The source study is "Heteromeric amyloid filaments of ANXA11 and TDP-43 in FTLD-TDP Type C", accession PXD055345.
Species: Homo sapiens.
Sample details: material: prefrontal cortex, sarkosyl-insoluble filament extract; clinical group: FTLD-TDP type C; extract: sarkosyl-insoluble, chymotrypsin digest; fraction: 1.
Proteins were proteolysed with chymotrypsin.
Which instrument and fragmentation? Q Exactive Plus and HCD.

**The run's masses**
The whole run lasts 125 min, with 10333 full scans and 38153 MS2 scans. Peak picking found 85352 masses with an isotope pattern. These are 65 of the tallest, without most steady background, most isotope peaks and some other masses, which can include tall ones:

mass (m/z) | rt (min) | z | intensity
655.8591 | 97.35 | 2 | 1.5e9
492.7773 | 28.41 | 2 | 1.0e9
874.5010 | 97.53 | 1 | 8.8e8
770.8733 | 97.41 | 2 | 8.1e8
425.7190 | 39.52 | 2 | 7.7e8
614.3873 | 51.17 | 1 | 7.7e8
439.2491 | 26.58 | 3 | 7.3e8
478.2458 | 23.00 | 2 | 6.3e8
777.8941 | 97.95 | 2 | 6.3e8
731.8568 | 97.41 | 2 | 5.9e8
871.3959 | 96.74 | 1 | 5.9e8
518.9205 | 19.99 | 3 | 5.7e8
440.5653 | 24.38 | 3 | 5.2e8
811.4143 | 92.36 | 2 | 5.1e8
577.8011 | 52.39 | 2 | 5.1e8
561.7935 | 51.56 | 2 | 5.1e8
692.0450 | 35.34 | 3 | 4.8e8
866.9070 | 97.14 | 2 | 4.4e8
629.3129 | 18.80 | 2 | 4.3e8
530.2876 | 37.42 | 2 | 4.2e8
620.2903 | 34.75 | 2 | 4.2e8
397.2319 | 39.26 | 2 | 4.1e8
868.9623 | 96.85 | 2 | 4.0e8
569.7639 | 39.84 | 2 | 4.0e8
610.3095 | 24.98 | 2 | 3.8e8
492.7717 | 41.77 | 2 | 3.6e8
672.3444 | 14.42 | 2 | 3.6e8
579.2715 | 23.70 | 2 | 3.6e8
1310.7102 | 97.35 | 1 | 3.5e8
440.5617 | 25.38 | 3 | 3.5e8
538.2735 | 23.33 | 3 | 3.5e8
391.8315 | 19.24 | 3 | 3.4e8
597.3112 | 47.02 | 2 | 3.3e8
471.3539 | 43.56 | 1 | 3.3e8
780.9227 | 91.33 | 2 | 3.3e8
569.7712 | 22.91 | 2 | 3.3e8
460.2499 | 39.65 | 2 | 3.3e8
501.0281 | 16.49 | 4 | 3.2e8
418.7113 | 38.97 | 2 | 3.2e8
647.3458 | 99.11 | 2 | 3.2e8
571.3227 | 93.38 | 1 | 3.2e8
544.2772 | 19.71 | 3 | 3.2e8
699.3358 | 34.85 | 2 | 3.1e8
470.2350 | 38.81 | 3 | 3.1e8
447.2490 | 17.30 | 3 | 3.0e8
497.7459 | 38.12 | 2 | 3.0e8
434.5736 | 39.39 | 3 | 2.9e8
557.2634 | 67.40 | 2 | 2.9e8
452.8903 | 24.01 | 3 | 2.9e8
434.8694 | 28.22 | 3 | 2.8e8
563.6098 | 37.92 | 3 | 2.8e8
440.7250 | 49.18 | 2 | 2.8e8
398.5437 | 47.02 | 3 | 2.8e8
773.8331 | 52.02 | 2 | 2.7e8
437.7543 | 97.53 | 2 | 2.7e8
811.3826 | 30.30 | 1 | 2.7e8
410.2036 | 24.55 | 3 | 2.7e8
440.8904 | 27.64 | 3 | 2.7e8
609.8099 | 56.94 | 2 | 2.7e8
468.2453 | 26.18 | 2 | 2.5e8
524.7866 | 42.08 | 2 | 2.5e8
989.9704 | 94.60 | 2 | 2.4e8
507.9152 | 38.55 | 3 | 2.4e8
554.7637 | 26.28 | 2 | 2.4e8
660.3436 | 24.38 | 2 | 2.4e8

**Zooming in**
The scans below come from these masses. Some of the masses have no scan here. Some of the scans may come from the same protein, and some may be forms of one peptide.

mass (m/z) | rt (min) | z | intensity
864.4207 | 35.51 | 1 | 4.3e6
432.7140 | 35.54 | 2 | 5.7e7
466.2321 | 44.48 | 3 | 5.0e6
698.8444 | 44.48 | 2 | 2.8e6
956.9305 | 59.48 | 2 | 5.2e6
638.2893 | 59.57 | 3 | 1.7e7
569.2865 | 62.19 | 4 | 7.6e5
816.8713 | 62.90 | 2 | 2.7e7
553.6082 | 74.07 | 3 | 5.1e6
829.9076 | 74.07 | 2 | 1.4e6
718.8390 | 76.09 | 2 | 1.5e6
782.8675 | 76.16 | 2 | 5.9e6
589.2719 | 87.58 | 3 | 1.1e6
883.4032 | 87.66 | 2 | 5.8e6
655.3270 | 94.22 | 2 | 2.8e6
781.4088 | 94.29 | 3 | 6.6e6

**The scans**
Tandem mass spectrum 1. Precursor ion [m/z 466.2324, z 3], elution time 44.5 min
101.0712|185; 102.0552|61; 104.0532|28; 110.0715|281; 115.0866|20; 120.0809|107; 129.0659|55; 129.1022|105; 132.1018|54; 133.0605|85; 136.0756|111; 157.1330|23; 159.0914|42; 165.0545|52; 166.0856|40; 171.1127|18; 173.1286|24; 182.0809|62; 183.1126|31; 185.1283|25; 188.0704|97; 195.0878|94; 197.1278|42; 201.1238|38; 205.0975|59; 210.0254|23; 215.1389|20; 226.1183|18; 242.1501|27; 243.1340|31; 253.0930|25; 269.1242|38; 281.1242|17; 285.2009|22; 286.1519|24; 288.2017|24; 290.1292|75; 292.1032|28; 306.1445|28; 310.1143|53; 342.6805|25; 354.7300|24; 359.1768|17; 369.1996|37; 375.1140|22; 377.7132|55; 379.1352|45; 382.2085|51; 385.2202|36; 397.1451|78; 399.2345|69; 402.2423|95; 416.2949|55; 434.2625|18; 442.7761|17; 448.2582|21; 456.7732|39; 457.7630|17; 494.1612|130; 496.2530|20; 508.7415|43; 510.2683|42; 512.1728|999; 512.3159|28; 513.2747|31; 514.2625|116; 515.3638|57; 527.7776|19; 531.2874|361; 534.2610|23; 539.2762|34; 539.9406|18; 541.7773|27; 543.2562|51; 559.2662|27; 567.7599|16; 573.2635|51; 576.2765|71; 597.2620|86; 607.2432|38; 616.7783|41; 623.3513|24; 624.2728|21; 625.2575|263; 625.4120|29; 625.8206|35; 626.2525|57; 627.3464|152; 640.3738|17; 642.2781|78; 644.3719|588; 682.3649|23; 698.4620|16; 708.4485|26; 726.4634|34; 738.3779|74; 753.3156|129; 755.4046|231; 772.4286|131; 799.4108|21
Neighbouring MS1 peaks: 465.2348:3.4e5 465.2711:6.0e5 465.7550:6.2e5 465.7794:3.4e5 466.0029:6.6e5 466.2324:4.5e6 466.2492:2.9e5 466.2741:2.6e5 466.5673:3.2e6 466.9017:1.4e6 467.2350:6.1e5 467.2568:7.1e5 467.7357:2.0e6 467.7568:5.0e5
Potential peptides:
* HGDSDLQLERIN (high, 99%)
Interpreted peaks:
immonium Q 101.0712
immonium E 102.0552
immonium H 110.0715
y(1)+ 133.0605
b(2)+ 195.0878
int(LE-CO) 215.1389
int(LQ) 242.1501
int(LE) 243.1340
int(ER) 286.1519
b(3)-H2O+ 292.1032
b(3)+ 310.1143
int(GDSD) 375.1140
y(6)-H2O++ 377.7132
b(4)-H2O+ 379.1352
y(3)-NH3+ 385.2202
b(4)+ 397.1451
int(LER) 399.2345
y(3)+ 402.2423
b(5)-H2O+ 494.1612
b(5)+ 512.1728
int(LERI) 512.3159
y(4)-H2O+ 513.2747
y(4)-NH3+ 514.2625
y(4)+ 531.2874
b(10)-NH3++ 567.7599
b(10)++ 576.2765
a(6)+ 597.2620
b(6)-H2O+ 607.2432
b(6)+ 625.2575
y(5)-NH3+ 627.3464
y(5)+ 644.3719
b(7)+ 753.3156
y(6)-NH3+ 755.4046
y(6)+ 772.4286

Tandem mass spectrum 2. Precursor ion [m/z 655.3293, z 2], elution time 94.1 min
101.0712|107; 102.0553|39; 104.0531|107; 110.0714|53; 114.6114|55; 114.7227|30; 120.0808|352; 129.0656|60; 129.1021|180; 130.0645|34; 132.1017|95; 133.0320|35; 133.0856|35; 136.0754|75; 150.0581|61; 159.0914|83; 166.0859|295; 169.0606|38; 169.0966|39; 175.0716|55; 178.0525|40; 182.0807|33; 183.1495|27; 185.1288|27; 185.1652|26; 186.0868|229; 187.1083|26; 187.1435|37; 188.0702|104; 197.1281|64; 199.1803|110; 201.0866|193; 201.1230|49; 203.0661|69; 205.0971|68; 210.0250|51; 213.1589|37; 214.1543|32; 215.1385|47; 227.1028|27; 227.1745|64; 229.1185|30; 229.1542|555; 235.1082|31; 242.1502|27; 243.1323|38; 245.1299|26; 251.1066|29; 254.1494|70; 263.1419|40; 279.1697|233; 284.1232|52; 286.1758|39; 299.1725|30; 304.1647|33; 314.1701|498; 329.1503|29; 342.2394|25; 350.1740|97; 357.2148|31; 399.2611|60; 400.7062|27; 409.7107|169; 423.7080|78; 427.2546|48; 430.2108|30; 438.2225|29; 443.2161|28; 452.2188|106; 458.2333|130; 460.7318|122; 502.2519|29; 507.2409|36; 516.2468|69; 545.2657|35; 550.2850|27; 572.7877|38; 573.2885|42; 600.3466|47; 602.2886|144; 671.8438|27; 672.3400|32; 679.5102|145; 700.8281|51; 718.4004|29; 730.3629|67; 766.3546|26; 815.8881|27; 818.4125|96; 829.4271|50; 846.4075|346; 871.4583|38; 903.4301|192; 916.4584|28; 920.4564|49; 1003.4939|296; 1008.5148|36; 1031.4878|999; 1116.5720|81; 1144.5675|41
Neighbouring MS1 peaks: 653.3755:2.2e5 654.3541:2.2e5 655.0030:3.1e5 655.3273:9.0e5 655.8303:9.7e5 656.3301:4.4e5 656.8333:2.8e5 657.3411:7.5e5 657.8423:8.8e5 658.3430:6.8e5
Potential peptides:
* DSVRSGPFGQIF (low, 50%)
* DSVRSGPFGQLF (low, 50%)
Interpreted peaks (first sequence):
immonium Q 101.0712
immonium F 120.0808
y(1)+ 166.0859
a(2)+ 175.0716
b(2)+ 203.0661
y(2)+ 279.1697
b(3)-H2O+ 284.1232
int(GQI) 299.1725
b(7)++ 350.1740
b(8)++ 423.7080
int(PFGQ) 430.2108
b(9)-H2O++ 443.2161
b(9)++ 452.2188
b(4)+ 458.2333
b(10)-H2O++ 507.2409
b(10)++ 516.2468
b(5)+ 545.2657
b(11)++ 572.7877
b(11)++ isotope 573.2885
b(6)+ 602.2886
a(8)+ 818.4125
b(8)+ 846.4075
b(9)+ 903.4301
a(10)+ 1003.4939
y(9)+ 1008.5148
b(10)+ 1031.4878
a(11)+ 1116.5720
b(11)+ 1144.5675

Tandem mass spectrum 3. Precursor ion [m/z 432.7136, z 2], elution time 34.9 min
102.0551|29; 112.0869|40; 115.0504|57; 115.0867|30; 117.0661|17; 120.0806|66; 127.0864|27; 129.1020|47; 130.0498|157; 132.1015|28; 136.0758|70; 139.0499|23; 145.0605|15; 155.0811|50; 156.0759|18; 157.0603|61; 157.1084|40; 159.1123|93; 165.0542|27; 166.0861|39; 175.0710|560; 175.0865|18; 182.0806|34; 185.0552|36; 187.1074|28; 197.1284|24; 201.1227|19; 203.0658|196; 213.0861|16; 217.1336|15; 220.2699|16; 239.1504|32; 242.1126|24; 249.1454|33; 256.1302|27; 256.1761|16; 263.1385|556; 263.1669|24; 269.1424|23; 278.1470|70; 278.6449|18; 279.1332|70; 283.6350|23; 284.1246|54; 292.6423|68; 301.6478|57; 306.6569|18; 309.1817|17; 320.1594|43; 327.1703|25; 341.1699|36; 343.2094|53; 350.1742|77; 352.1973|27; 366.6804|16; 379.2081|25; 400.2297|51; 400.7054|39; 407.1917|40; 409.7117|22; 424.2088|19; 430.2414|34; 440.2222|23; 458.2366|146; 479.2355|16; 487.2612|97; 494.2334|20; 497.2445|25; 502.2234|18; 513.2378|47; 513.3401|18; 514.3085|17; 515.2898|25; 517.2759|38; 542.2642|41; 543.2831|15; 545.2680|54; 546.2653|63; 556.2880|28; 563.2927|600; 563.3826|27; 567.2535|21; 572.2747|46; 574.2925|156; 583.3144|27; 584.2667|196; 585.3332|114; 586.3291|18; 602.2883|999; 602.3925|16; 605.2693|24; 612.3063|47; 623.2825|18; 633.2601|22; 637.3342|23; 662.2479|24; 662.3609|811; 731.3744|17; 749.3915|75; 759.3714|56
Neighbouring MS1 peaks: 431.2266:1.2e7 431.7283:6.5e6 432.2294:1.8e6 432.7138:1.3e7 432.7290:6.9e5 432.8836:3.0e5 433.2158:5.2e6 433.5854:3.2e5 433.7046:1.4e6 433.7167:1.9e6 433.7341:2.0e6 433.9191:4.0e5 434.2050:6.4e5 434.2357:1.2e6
Potential peptides:
* DSVRSGPF (high, 99%)
Interpreted peaks:
immonium R-NH3 112.0869
int(SG-CO) 117.0661
immonium F 120.0806
int(GP-CO) 127.0864
int(SG) 145.0605
int(GP) 155.0811
int(SV-CO) 159.1123
y(1)+ 166.0861
a(2)+ 175.0710
b(2)-H2O+ 185.0552
int(SV) 187.1074
b(2)+ 203.0658
int(SGP) 242.1126
int(VR) 256.1761
y(2)+ 263.1385
b(3)-H2O+ 284.1246
b(6)-H2O++ 292.6423
b(6)++ 301.6478
y(3)+ 320.1594
b(7)-H2O++ 341.1699
int(SVR) 343.2094
b(7)++ 350.1742
int(VRSG) 400.2297
y(4)+ 407.1917
a(4)+ 430.2414
b(4)-H2O+ 440.2222
b(4)+ 458.2366
a(5)+ 517.2759
b(5)+ 545.2680
y(5)-NH3+ 546.2653
y(5)+ 563.2927
a(6)+ 574.2925
b(6)+ 602.2883
y(6)+ 662.3609
y(7)+ 749.3915

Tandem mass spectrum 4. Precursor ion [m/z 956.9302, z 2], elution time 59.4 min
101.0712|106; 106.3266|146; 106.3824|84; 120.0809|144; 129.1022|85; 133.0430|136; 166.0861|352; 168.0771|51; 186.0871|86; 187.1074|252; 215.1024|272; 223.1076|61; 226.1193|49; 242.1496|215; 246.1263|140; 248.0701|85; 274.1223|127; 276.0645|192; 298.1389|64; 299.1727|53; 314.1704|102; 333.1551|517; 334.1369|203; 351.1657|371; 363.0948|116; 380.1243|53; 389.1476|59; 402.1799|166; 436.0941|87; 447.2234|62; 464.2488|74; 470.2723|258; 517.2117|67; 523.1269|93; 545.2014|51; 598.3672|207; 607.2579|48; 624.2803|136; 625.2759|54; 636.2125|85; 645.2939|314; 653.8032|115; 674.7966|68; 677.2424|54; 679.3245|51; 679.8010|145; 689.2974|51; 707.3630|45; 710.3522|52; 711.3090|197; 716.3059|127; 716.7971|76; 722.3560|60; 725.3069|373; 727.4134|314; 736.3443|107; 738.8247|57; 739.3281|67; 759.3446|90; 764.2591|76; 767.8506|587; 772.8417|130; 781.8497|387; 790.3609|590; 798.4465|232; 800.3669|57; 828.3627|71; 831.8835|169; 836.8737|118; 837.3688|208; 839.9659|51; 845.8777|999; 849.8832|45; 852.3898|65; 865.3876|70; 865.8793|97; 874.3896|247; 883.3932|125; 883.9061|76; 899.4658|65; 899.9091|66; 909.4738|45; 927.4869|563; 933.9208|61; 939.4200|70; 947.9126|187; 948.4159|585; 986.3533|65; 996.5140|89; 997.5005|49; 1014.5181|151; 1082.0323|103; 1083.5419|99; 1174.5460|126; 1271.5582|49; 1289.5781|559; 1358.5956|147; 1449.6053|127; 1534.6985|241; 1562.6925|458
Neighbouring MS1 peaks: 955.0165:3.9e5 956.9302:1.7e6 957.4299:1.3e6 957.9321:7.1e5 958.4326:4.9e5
Potential peptides:
* DVVRKEAESC[Carbamidomethyl]DC[Carbamidomethyl]LQGF (high, 99%)
Interpreted peaks:
immonium Q 101.0712
immonium F 120.0809
immonium C(cam) 133.0430
y(1)+ 166.0861
int(QG) 186.0871
a(2)+ 187.1074
b(2)+ 215.1024
y(2)+ 223.1076
int(LQ) 242.1496
int(C[Carbamidomethyl]L-CO) 246.1263
int(SC[Carbamidomethyl]) 248.0701
int(C[Carbamidomethyl]L) 274.1223
int(C[Carbamidomethyl]D) 276.0645
int(LQG) 299.1727
b(3)+ 314.1704
y(3)-H2O+ 333.1551
y(3)-NH3+ 334.1369
y(3)+ 351.1657
int(SC[Carbamidomethyl]D) 363.0948
int(DC[Carbamidomethyl]L) 389.1476
int(C[Carbamidomethyl]LQ) 402.1799
int(C[Carbamidomethyl]DC[Carbamidomethyl]) 436.0941
y(4)-NH3+ 447.2234
y(4)+ 464.2488
b(4)+ 470.2723
int(SC[Carbamidomethyl]DC[Carbamidomethyl]) 523.1269
b(5)+ 598.3672
y(5)-NH3+ 607.2579
y(5)+ 624.2803
b(11)++ 645.2939
b(12)-H2O++ 716.3059
b(12)-NH3++ 716.7971
b(12)++ 725.3069
b(6)+ 727.4134
b(13)-H2O++ 772.8417
b(13)++ 781.8497
b(7)+ 798.4465
b(14)-H2O++ 836.8737
b(14)-NH3++ 837.3688
b(14)++ 845.8777
y(14)++ 849.8832
b(15)-H2O++ 865.3876
b(15)-NH3++ 865.8793
b(15)++ 874.3896
b(8)-H2O+ 909.4738
b(8)+ 927.4869
precursor-NH3++ 948.4159
b(9)-H2O+ 996.5140
b(9)-NH3+ 997.5005
b(9)+ 1014.5181
b(10)+ 1174.5460
b(11)-H2O+ 1271.5582
b(11)+ 1289.5781
b(12)+ 1449.6053
a(13)+ 1534.6985
b(13)+ 1562.6925

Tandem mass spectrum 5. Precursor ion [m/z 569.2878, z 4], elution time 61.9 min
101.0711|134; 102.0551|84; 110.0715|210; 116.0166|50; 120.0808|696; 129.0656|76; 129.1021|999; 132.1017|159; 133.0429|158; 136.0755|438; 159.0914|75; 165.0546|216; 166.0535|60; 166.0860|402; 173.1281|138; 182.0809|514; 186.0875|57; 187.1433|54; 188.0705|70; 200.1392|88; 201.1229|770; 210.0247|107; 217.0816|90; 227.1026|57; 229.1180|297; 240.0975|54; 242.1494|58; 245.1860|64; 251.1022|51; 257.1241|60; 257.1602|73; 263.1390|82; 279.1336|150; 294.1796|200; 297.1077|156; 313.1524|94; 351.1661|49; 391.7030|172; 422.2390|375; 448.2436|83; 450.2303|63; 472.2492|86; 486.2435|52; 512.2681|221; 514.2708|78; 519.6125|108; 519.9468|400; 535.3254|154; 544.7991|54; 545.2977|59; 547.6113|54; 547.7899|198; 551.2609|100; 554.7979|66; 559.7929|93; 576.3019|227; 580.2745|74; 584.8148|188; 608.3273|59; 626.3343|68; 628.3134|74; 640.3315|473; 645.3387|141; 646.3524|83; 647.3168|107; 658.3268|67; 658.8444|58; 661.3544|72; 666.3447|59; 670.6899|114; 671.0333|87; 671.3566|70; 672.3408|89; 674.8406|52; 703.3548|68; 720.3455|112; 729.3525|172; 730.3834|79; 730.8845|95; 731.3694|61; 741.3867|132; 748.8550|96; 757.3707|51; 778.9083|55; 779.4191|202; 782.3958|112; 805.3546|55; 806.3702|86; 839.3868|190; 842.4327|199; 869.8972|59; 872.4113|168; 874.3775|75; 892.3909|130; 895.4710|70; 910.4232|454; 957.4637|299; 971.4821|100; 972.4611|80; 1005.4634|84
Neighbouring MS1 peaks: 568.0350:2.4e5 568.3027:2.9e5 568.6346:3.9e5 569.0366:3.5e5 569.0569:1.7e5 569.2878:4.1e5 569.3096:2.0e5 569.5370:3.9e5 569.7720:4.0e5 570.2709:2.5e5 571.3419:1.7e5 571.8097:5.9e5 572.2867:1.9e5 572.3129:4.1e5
Potential peptides:
* M[Oxidation]REIVHIQAGQC[Carbamidomethyl]GNQIGAKF via the M+1 peak (low, 50%)
* M[Oxidation]REIVHLQAGQC[Carbamidomethyl]GNQIGAKF via the M+1 peak (low, 50%)
Interpreted peaks (first sequence):
immonium Q 101.0711
immonium E 102.0551
immonium H 110.0715
immonium F 120.0808
immonium C(cam) 133.0429
y(1)+ 166.0860
int(IGA) 242.1494
int(QAG) 257.1241
int(GAK) 257.1602
y(2)+ 294.1796
b(6)++ 391.7030
y(4)+ 422.2390
b(7)++ 448.2436
b(8)++ 512.2681
y(5)+ 535.3254
b(9)++ 547.7899
b(10)++ 576.3019
b(15)+++ 580.2745
b(5)-NH3+ 628.3134
b(11)++ 640.3315
b(5)+ 645.3387
y(6)-NH3+ 646.3524
b(19)+++ 703.3548
b(12)++ 720.3455
b(13)++ 748.8550
b(6)+ 782.3958
b(15)++ 869.8972
b(7)+ 895.4710

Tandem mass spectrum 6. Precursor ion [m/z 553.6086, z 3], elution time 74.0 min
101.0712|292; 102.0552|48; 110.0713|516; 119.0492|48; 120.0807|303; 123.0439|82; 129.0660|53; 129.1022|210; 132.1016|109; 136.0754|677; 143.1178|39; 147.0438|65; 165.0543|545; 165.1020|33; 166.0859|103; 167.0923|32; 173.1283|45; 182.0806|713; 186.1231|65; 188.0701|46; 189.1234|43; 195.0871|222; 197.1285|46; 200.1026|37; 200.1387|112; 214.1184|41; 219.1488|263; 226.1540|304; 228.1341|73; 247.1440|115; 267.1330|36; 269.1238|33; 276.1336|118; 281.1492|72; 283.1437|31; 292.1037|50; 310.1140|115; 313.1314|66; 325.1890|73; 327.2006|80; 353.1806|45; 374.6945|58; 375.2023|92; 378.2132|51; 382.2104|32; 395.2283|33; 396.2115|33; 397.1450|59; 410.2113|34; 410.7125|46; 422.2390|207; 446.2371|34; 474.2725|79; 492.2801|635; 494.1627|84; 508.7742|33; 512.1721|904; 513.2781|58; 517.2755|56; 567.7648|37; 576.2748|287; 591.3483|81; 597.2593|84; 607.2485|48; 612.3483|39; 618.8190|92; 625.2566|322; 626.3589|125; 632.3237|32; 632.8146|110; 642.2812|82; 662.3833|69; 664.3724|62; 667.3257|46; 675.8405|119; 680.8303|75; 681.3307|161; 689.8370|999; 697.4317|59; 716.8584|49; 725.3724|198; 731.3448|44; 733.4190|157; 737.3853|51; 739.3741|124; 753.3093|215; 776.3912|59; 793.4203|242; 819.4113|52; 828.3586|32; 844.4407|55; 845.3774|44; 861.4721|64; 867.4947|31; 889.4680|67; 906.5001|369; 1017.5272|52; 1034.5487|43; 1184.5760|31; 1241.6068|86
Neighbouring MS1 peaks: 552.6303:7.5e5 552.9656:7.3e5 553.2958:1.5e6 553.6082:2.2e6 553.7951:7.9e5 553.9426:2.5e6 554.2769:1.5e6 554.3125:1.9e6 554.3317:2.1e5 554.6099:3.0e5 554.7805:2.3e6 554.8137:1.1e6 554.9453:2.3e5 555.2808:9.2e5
Relative to scan 1, the neutral mass is about 262.13 Da heavier. Recurring here: that scan's b(2)+, b(3)+, b(4)+, b(5)+, b(6)+, b(7)+ and b(10)++. Shifted by that mass: scan 1's y(3)+ to 664.3724 (y(5)+ here), y(4)+ to 793.4203 (y(6)+ here), y(5)+ to 906.5001 (y(7)+ here), y(6)+ to 1034.5487 (y(8)+ here).
Potential peptides:
* HGDSDLQLERINVY (high, 99%)
Interpreted peaks:
immonium Q 101.0712
immonium E 102.0552
immonium H 110.0713
immonium Y 136.0754
a(2)+ 167.0923
y(1)+ 182.0806
int(NV-CO) 186.1231
b(2)+ 195.0871
int(IN-CO) 200.1387
int(NV) 214.1184
int(IN) 228.1341
y(2)+ 281.1492
b(3)-H2O+ 292.1037
b(3)+ 310.1140
b(6)++ 313.1314
int(INV) 327.2006
b(4)+ 397.1450
b(5)-H2O+ 494.1627
y(8)-H2O++ 508.7742
b(5)+ 512.1721
int(ERIN) 513.2781
b(10)-NH3++ 567.7648
b(10)++ 576.2748
a(6)+ 597.2593
b(6)-H2O+ 607.2485
b(6)+ 625.2566
b(11)++ 632.8146
y(5)+ 664.3724
b(12)-H2O++ 680.8303
b(12)-NH3++ 681.3307
b(12)++ 689.8370
b(13)++ 739.3741
b(7)+ 753.3093
y(6)-NH3+ 776.3912
y(6)+ 793.4203
y(7)-NH3+ 889.4680
y(7)+ 906.5001
y(8)-NH3+ 1017.5272
y(8)+ 1034.5487

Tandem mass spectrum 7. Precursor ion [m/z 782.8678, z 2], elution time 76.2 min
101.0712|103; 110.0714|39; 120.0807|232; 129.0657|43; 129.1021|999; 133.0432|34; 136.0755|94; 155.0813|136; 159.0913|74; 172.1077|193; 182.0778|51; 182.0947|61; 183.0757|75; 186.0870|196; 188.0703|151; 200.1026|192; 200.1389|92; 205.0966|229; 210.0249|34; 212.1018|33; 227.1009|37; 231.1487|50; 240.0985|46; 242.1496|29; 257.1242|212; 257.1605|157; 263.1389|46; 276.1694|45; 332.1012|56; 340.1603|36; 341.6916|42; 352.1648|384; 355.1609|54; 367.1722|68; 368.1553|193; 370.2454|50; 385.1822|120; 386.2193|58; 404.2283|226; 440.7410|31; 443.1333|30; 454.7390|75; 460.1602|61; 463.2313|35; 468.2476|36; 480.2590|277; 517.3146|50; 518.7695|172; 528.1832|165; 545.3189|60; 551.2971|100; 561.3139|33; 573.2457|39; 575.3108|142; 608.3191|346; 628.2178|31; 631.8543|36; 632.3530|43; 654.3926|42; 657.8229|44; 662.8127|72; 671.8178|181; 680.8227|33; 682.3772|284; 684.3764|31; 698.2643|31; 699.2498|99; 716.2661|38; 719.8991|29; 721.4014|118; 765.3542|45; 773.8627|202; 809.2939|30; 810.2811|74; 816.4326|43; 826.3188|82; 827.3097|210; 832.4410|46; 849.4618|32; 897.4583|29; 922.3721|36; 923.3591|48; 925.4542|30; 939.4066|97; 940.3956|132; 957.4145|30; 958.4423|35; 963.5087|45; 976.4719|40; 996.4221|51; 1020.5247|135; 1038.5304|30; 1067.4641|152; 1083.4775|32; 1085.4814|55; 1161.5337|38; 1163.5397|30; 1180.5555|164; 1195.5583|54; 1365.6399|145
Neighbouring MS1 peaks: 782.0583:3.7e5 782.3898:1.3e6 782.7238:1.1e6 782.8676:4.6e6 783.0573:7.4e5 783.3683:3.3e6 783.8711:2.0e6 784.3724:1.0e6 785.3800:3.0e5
Potential peptides:
* QAGQC[Carbamidomethyl]GNQIGAKFW (high, 99%)
Interpreted peaks:
a(1)+ 101.0712
immonium F 120.0807
int(AG) 129.0657
immonium C(cam) 133.0432
immonium W 159.0913
a(2)+ 172.1077
b(2)-H2O+ 182.0947
b(2)-NH3+ 183.0757
int(GQ) 186.0870
b(2)+ 200.1026
int(AK) 200.1389
y(1)+ 205.0966
b(3)-NH3+ 240.0985
int(QI) 242.1496
b(3)+ 257.1242
int(GAK) 257.1605
int(KF) 276.1694
int(C[Carbamidomethyl]GN) 332.1012
y(2)+ 352.1648
b(4)-H2O+ 367.1722
b(4)-NH3+ 368.1553
int(IGAK) 370.2454
b(4)+ 385.1822
int(GAKF) 404.2283
int(QC[Carbamidomethyl]GN) 460.1602
y(3)-NH3+ 463.2313
y(3)+ 480.2590
b(5)-NH3+ 528.1832
y(4)+ 551.2971
y(5)+ 608.3191
b(13)-H2O++ 671.8178
b(13)++ 680.8227
b(7)-H2O+ 698.2643
b(7)-NH3+ 699.2498
y(6)+ 721.4014
precursor-H2O++ 773.8627
b(8)-H2O+ 826.3188
b(8)-NH3+ 827.3097
y(7)-NH3+ 832.4410
y(7)+ 849.4618
b(9)-H2O+ 939.4066
b(9)-NH3+ 940.3956
b(9)+ 957.4145
y(8)+ 963.5087
b(10)-H2O+ 996.4221
y(9)+ 1020.5247
b(11)-H2O+ 1067.4641
b(11)+ 1085.4814
y(10)+ 1180.5555
b(12)-H2O+ 1195.5583
y(12)+ 1365.6399

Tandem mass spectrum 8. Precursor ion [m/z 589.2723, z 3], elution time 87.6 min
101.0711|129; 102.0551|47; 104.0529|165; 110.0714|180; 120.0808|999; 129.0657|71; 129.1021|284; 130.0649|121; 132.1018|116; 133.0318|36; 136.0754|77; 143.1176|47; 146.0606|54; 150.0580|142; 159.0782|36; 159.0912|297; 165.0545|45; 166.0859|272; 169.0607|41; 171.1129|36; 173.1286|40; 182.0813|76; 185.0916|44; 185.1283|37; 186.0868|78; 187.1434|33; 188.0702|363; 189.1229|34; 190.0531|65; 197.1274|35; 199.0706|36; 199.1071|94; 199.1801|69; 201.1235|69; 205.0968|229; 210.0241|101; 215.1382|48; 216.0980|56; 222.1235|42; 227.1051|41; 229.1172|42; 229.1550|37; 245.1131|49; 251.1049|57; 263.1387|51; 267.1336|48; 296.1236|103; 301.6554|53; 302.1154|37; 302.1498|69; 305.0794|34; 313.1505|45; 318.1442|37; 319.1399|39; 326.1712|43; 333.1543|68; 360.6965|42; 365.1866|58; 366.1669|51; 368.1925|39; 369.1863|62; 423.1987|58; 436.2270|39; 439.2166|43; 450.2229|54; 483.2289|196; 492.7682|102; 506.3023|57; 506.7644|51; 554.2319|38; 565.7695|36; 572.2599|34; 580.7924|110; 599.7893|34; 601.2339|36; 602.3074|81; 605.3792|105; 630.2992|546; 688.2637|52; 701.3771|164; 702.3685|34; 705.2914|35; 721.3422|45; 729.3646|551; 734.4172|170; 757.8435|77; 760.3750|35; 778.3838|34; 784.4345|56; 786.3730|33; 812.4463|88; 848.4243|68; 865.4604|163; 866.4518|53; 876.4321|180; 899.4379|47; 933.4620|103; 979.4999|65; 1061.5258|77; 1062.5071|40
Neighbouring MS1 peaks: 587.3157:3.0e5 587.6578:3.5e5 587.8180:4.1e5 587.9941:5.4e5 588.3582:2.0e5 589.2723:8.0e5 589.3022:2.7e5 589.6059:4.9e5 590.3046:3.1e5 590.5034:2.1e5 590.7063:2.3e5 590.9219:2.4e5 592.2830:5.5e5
Potential peptides:
* RPDNFVFGQSGAGNNW (high, 99%)
Interpreted peaks:
immonium Q 101.0711
immonium F 120.0808
immonium W 159.0912
int(GAG) 186.0868
y(1)+ 205.0968
int(SGA) 216.0980
y(2)-NH3+ 302.1154
y(2)+ 319.1399
int(FGQ) 333.1543
b(6)++ 365.1866
b(3)+ 369.1863
b(4)+ 483.2289
b(10)-H2O++ 565.7695
y(6)-NH3+ 601.2339
a(5)+ 602.3074
b(5)+ 630.2992
y(7)-NH3+ 688.2637
y(7)+ 705.2914
b(6)+ 729.3646
b(7)+ 876.4321
b(8)+ 933.4620
b(9)+ 1061.5258

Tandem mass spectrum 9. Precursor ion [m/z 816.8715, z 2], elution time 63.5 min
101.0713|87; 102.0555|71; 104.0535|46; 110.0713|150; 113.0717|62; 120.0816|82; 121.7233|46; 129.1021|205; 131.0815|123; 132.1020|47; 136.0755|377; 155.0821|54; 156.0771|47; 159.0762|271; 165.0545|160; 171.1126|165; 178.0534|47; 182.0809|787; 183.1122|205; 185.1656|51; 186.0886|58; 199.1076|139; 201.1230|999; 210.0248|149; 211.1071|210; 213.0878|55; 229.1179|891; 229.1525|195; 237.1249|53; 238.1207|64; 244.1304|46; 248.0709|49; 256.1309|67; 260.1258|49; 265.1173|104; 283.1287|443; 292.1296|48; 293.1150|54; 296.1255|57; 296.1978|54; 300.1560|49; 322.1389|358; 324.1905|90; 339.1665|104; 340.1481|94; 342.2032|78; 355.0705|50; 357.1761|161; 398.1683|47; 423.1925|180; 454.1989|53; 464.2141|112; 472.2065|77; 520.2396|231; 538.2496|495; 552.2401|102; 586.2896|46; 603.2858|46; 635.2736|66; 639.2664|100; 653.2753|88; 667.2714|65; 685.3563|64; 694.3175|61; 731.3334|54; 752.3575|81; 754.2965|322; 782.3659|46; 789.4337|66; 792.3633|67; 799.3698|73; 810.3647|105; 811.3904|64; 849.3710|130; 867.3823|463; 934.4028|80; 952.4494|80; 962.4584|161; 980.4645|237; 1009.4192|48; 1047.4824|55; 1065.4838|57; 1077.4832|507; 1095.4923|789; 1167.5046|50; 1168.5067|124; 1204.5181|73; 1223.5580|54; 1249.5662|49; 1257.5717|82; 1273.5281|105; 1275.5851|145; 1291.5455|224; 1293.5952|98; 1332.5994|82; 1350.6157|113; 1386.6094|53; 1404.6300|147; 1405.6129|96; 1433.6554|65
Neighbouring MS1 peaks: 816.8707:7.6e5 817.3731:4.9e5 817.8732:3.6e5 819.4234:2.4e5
Potential peptides:
* EVISDEHGIDPTGTY (high, 99%)
Interpreted peaks:
a(1)+ 102.0555
immonium H 110.0713
int(TG-CO) 131.0815
immonium Y 136.0755
int(TG) 159.0762
int(GI) 171.1126
y(1)+ 182.0809
int(PT) 199.1076
a(2)+ 201.1230
b(2)-H2O+ 211.1071
int(DP) 213.0878
b(2)+ 229.1179
int(PTG-H2O) 238.1207
int(PTG) 256.1309
int(TGT) 260.1258
y(2)-H2O+ 265.1173
y(2)+ 283.1287
y(3)-H2O+ 322.1389
b(3)-H2O+ 324.1905
y(3)+ 340.1481
b(3)+ 342.2032
int(PTGT) 357.1761
y(4)-H2O+ 423.1925
y(5)-H2O+ 520.2396
y(5)+ 538.2496
y(6)-H2O+ 635.2736
y(6)+ 653.2753
y(14)++ 752.3575
a(7)+ 782.3659
b(7)-H2O+ 792.3633
b(7)+ 810.3647
b(8)-H2O+ 849.3710
b(8)+ 867.3823
b(9)-H2O+ 962.4584
b(9)+ 980.4645
b(10)-H2O+ 1077.4832
b(10)+ 1095.4923
y(11)+ 1204.5181
y(12)-H2O+ 1273.5281
b(12)-H2O+ 1275.5851
y(12)+ 1291.5455
b(12)+ 1293.5952
b(13)-H2O+ 1332.5994
b(13)+ 1350.6157
y(13)-H2O+ 1386.6094
y(13)+ 1404.6300
b(14)-H2O+ 1433.6554

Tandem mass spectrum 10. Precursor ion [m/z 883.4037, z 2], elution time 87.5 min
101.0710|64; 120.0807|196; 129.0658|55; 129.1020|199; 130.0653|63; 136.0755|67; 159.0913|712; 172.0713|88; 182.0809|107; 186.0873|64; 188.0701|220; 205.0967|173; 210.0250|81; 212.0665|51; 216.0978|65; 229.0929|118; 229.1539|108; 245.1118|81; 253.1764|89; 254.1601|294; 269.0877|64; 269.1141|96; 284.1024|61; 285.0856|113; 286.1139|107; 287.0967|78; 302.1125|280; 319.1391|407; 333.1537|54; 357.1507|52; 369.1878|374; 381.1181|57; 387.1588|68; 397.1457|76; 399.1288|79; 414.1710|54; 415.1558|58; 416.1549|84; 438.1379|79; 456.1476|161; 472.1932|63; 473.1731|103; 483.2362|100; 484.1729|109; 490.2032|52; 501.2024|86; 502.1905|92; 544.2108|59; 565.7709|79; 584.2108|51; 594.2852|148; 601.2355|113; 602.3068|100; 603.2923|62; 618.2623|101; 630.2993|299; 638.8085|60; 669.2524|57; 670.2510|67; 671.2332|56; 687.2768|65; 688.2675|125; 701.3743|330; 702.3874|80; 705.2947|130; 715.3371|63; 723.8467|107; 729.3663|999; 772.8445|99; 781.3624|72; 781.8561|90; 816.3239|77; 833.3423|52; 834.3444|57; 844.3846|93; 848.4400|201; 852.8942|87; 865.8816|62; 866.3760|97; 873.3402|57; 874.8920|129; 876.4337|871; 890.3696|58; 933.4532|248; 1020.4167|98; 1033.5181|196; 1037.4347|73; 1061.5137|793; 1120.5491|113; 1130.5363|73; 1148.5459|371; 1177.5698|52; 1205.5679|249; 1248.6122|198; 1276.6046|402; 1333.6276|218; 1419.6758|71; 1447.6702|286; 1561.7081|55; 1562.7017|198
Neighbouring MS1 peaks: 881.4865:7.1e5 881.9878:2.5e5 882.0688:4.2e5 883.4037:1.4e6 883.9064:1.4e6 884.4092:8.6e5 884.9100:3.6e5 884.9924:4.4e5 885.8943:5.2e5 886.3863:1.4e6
The same neutral mass as scan 8, at another charge and at about the same time. The peaks in common include scan 8's b(5)+, b(6)+, b(7)+, b(8)+, b(9)+, y(1)+, y(2)+ and y(7)+.
Potential peptides:
* RPDNFVFGQSGAGNNW (high, 99%)
Interpreted peaks:
immonium Q 101.0710
immonium F 120.0807
int(GA) 129.0658
immonium W 159.0913
int(GN) 172.0713
int(GQ) 186.0873
y(1)+ 205.0967
int(QS) 216.0978
int(NN) 229.0929
b(2)+ 254.1601
int(GNN) 286.1139
y(2)-NH3+ 302.1125
y(2)+ 319.1391
int(FGQ) 333.1537
int(AGNN) 357.1507
b(3)+ 369.1878
y(3)-NH3+ 416.1549
y(4)-H2O+ 472.1932
y(4)-NH3+ 473.1731
y(4)+ 490.2032
y(5)-NH3+ 544.2108
b(10)-H2O++ 565.7709
b(11)-H2O++ 594.2852
y(6)-NH3+ 601.2355
a(5)+ 602.3068
b(11)++ 603.2923
y(6)+ 618.2623
b(5)+ 630.2993
b(12)++ 638.8085
y(7)-H2O+ 687.2768
y(7)-NH3+ 688.2675
a(6)+ 701.3743
y(7)+ 705.2947
b(14)-H2O++ 715.3371
b(6)+ 729.3663
b(15)-NH3++ 772.8445
b(15)++ 781.3624
y(8)-NH3+ 816.3239
a(7)+ 848.4400
y(9)-NH3+ 873.3402
precursor-NH3++ 874.8920
b(7)+ 876.4337
y(9)+ 890.3696
b(8)+ 933.4532
y(10)-NH3+ 1020.4167
a(9)+ 1033.5181
y(10)+ 1037.4347
b(9)+ 1061.5137
a(10)+ 1120.5491
b(10)-H2O+ 1130.5363
b(10)+ 1148.5459
a(11)+ 1177.5698
b(11)+ 1205.5679
a(12)+ 1248.6122
b(12)+ 1276.6046
b(13)+ 1333.6276
a(14)+ 1419.6758
b(14)+ 1447.6702
b(15)+ 1561.7081

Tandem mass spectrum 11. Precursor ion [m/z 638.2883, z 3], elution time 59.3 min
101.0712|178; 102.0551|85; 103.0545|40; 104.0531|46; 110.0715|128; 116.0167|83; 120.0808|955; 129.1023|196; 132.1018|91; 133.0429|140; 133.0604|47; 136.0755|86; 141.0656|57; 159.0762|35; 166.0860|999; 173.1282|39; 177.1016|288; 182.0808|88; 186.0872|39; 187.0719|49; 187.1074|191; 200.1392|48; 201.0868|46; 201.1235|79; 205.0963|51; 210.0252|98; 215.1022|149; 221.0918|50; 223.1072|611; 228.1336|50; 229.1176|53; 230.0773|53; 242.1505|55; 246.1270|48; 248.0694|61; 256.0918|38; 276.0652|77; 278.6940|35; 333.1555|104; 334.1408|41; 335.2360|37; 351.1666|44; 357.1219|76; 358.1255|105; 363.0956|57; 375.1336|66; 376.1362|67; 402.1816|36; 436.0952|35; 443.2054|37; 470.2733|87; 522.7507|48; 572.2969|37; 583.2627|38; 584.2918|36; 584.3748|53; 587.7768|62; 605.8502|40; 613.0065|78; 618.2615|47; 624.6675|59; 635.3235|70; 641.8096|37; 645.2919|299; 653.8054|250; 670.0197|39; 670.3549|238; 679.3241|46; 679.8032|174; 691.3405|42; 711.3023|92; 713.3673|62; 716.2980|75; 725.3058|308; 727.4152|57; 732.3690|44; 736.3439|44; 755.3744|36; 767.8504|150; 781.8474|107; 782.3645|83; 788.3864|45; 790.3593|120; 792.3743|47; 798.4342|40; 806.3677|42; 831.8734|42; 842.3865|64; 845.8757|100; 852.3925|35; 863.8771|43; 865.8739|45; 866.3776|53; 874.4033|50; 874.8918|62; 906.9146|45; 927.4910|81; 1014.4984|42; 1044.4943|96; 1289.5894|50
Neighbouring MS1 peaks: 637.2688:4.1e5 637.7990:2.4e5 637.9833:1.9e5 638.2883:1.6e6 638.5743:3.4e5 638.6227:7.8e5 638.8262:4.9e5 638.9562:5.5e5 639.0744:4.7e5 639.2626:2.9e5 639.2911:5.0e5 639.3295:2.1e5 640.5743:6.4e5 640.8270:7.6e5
The same neutral mass as scan 4, at another charge and at about the same time. Recurring here: that scan's b(11)++, b(12)++, b(13)++, b(14)++, b(15)++, y(1)+, y(2)+ and y(3)+.
Potential peptides:
* DVVRKEAESC[Carbamidomethyl]DC[Carbamidomethyl]LQGF (high, 99%)
Interpreted peaks:
immonium Q 101.0712
immonium E 102.0551
immonium F 120.0808
immonium C(cam) 133.0429
y(1)+ 166.0860
int(QG) 186.0872
a(2)+ 187.1074
int(EA) 201.0868
y(2)-H2O+ 205.0963
b(2)+ 215.1022
y(2)+ 223.1072
int(LQ) 242.1505
int(SC[Carbamidomethyl]) 248.0694
int(C[Carbamidomethyl]D) 276.0652
y(3)-H2O+ 333.1555
y(3)-NH3+ 334.1408
y(3)+ 351.1666
int(SC[Carbamidomethyl]D) 363.0956
int(C[Carbamidomethyl]LQ) 402.1816
int(C[Carbamidomethyl]DC[Carbamidomethyl]) 436.0952
b(4)+ 470.2733
b(10)++ 587.7768
b(11)++ 645.2919
b(12)-H2O++ 716.2980
b(12)++ 725.3058
b(6)+ 727.4152
b(13)++ 781.8474
b(7)+ 798.4342
b(14)++ 845.8757
b(15)-NH3++ 865.8739
b(15)-NH3++ isotope 866.3776
b(15)++ 874.4033
b(8)+ 927.4910
b(11)+ 1289.5894

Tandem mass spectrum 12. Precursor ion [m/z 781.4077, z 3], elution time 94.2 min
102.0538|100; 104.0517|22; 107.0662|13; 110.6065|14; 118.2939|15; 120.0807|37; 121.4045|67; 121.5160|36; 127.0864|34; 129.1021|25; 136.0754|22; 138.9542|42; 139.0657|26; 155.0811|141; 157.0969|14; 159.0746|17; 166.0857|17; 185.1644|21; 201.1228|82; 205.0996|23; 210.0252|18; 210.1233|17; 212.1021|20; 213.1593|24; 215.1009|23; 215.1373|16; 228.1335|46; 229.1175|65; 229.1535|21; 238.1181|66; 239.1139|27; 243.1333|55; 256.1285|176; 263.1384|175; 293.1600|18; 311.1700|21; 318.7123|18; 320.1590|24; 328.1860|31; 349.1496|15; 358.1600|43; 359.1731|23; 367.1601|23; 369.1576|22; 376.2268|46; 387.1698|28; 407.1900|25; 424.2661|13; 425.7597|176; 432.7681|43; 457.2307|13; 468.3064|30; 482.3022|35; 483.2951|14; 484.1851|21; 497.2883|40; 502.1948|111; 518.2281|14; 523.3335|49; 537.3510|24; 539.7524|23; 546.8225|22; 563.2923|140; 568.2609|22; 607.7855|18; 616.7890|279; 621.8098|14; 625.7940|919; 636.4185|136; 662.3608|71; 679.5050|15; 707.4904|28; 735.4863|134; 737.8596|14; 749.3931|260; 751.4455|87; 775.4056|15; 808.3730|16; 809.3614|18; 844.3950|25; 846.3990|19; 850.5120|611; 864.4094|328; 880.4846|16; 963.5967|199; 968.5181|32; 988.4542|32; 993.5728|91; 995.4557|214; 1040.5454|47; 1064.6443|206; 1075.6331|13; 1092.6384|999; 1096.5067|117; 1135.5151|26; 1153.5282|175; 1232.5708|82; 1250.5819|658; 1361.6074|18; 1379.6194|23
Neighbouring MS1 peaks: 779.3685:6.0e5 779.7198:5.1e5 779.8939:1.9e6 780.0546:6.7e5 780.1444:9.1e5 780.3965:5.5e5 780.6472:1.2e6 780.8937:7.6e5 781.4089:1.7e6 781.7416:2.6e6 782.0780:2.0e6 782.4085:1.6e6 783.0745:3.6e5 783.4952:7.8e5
Against scan 3, this peptide measures about 1477.79 Da heavier. Shared peaks include scan 3's y(1)+, y(2)+, y(3)+, y(4)+, y(5)+, y(6)+ and y(7)+. Moved by the same mass, divided by the ion's charge: scan 3's b(6)++ to 1040.5454 (b(20)++ here).
Potential peptides:
* VPRAVLVDLEPGTMDSVRSGPF (high, 99%)
Interpreted peaks:
immonium E 102.0538
immonium M 104.0517
immonium F 120.0807
int(PG-CO) 127.0864
int(PG) 155.0811
int(GT) 159.0746
y(1)+ 166.0857
int(VL-CO) 185.1644
int(DL-CO) 201.1228
int(VL) 213.1593
int(VD) 215.1009
int(LE-CO) 215.1373
int(DL) 229.1175
int(PGT-H2O) 238.1181
int(LE) 243.1333
int(PGT) 256.1285
y(2)+ 263.1384
b(6)++ 318.7123
y(3)+ 320.1590
int(LVD) 328.1860
int(DLE) 358.1600
int(PGTM) 387.1698
y(4)+ 407.1900
b(4)+ 424.2661
b(8)++ 425.7597
int(VDLE) 457.2307
b(9)++ 482.3022
int(PGTMD) 502.1948
b(5)+ 523.3335
int(PRAVL) 537.3510
y(10)-H2O++ 539.7524
b(10)++ 546.8225
y(5)+ 563.2923
y(11)-H2O++ 568.2609
y(12)-H2O++ 616.7890
y(12)++ 625.7940
b(6)+ 636.4185
y(6)+ 662.3608
a(7)+ 707.4904
b(7)+ 735.4863
y(7)+ 749.3931
precursor-H2O+++ 775.4056
b(8)+ 850.5120
b(9)+ 963.5967
b(18)++ 968.5181
y(9)+ 995.4557
b(20)++ 1040.5454
a(10)+ 1064.6443
b(10)+ 1092.6384
y(10)+ 1096.5067
y(11)-H2O+ 1135.5151
y(11)+ 1153.5282
y(12)-H2O+ 1232.5708
y(12)+ 1250.5819
y(13)-H2O+ 1361.6074
y(13)+ 1379.6194

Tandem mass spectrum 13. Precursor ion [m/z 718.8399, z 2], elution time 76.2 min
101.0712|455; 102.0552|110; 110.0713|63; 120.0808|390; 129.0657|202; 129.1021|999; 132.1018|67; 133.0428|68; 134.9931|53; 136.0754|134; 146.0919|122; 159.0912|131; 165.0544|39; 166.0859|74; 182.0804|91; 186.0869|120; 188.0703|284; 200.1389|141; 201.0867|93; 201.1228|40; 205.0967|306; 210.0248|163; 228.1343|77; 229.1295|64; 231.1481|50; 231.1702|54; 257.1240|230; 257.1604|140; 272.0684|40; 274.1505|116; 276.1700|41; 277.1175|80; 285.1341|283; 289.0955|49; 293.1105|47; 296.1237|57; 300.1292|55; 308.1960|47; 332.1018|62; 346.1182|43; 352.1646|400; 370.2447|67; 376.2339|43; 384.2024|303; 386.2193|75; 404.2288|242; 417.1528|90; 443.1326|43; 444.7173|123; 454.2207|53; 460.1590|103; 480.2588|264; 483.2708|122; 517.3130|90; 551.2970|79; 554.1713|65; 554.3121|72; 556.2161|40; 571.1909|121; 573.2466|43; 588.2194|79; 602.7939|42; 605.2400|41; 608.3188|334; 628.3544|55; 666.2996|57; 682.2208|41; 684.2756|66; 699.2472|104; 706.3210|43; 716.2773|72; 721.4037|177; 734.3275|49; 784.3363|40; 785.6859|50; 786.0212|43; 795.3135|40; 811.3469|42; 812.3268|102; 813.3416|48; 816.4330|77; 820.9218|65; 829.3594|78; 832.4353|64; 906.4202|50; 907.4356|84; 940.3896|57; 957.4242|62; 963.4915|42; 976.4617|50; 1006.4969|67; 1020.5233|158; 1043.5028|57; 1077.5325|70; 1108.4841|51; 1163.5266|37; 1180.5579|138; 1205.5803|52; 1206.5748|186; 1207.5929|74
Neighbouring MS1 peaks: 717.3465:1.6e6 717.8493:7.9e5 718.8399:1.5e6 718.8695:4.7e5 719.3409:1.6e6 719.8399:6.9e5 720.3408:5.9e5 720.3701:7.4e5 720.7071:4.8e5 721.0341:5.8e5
Against scan 7, the neutral mass is about 128.06 Da lighter. The peaks in common include scan 7's y(1)+, y(2)+, y(3)+, y(4)+, y(5)+, y(6)+, y(9)+ and y(10)+. Shifted by that mass: scan 7's b(3)+ to 129.0657 (b(2)+ here), b(4)+ to 257.1240 (b(3)+ here), b(9)+ to 829.3594 (b(8)+ here), b(11)+ to 957.4242 (b(10)+ here).
Potential peptides:
* AGQC[Carbamidomethyl]GNQIGAKFW (high, 99%)
Interpreted peaks:
a(2)+ 101.0712
immonium F 120.0808
b(2)+ 129.0657
immonium C(cam) 133.0428
immonium W 159.0912
y(1)+ 205.0967
a(3)+ 229.1295
b(3)+ 257.1240
int(GAK) 257.1604
int(GNQ) 300.1292
int(C[Carbamidomethyl]GN) 332.1018
int(GQC[Carbamidomethyl]) 346.1182
y(2)+ 352.1646
int(IGAK) 370.2447
int(GAKF) 404.2288
b(4)+ 417.1528
int(QC[Carbamidomethyl]GN) 460.1590
y(3)+ 480.2588
y(4)+ 551.2970
b(6)-NH3+ 571.1909
b(6)+ 588.2194
y(5)+ 608.3188
b(7)-NH3+ 699.2472
b(7)+ 716.2773
y(6)+ 721.4037
b(8)-H2O+ 811.3469
b(8)-NH3+ 812.3268
b(8)+ 829.3594
y(7)-NH3+ 832.4353
b(10)-NH3+ 940.3896
b(10)+ 957.4242
y(9)+ 1020.5233
y(10)-NH3+ 1163.5266
y(10)+ 1180.5579

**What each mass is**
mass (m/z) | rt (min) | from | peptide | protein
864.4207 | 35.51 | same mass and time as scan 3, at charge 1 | DSVRSGPF | TUBB4A (or a close relative)
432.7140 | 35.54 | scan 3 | DSVRSGPF | TUBB4A (or a close relative)
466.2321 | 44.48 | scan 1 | HGDSDLQLERIN | TUBB4A (or a close relative)
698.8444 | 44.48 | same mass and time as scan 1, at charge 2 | HGDSDLQLERIN | TUBB4A (or a close relative)
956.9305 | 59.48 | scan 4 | DVVRKEAESC[Carbamidomethyl]DC[Carbamidomethyl]LQGF | TUBB4A (or a close relative)
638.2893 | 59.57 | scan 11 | DVVRKEAESC[Carbamidomethyl]DC[Carbamidomethyl]LQGF | TUBB4A (or a close relative)
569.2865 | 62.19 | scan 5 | M[Oxidation]REIVHIQAGQC[Carbamidomethyl]GNQIGAKF via the M+1 peak (I or L uncertain) | TUBB4A (or a close relative)
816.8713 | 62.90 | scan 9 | EVISDEHGIDPTGTY | TUBB4A (or a close relative)
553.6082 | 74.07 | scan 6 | HGDSDLQLERINVY | TUBB4A (or a close relative)
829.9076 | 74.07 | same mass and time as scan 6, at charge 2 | HGDSDLQLERINVY | TUBB4A (or a close relative)
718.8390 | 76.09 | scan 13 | AGQC[Carbamidomethyl]GNQIGAKFW | TUBB4A (or a close relative)
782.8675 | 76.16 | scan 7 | QAGQC[Carbamidomethyl]GNQIGAKFW | TUBB4A (or a close relative)
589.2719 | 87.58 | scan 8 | RPDNFVFGQSGAGNNW | TUBB4A (or a close relative)
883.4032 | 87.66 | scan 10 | RPDNFVFGQSGAGNNW | TUBB4A (or a close relative)
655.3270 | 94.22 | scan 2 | DSVRSGPFGQIF (I or L uncertain) | TUBB4A (or a close relative)
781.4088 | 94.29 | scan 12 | VPRAVLVDLEPGTMDSVRSGPF | TUBB4A (or a close relative)

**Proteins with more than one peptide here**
- Scans 1, 2, 3, 4, 5, 6, 7, 8, 9, 10, 11, 12 and 13: 11 peptides of Tubulin beta-4A chain (TUBB4A, P04350). These scans cover residues 1-50, 60-101 and 118-133 of its 444 residues. Each could also come from a close relative.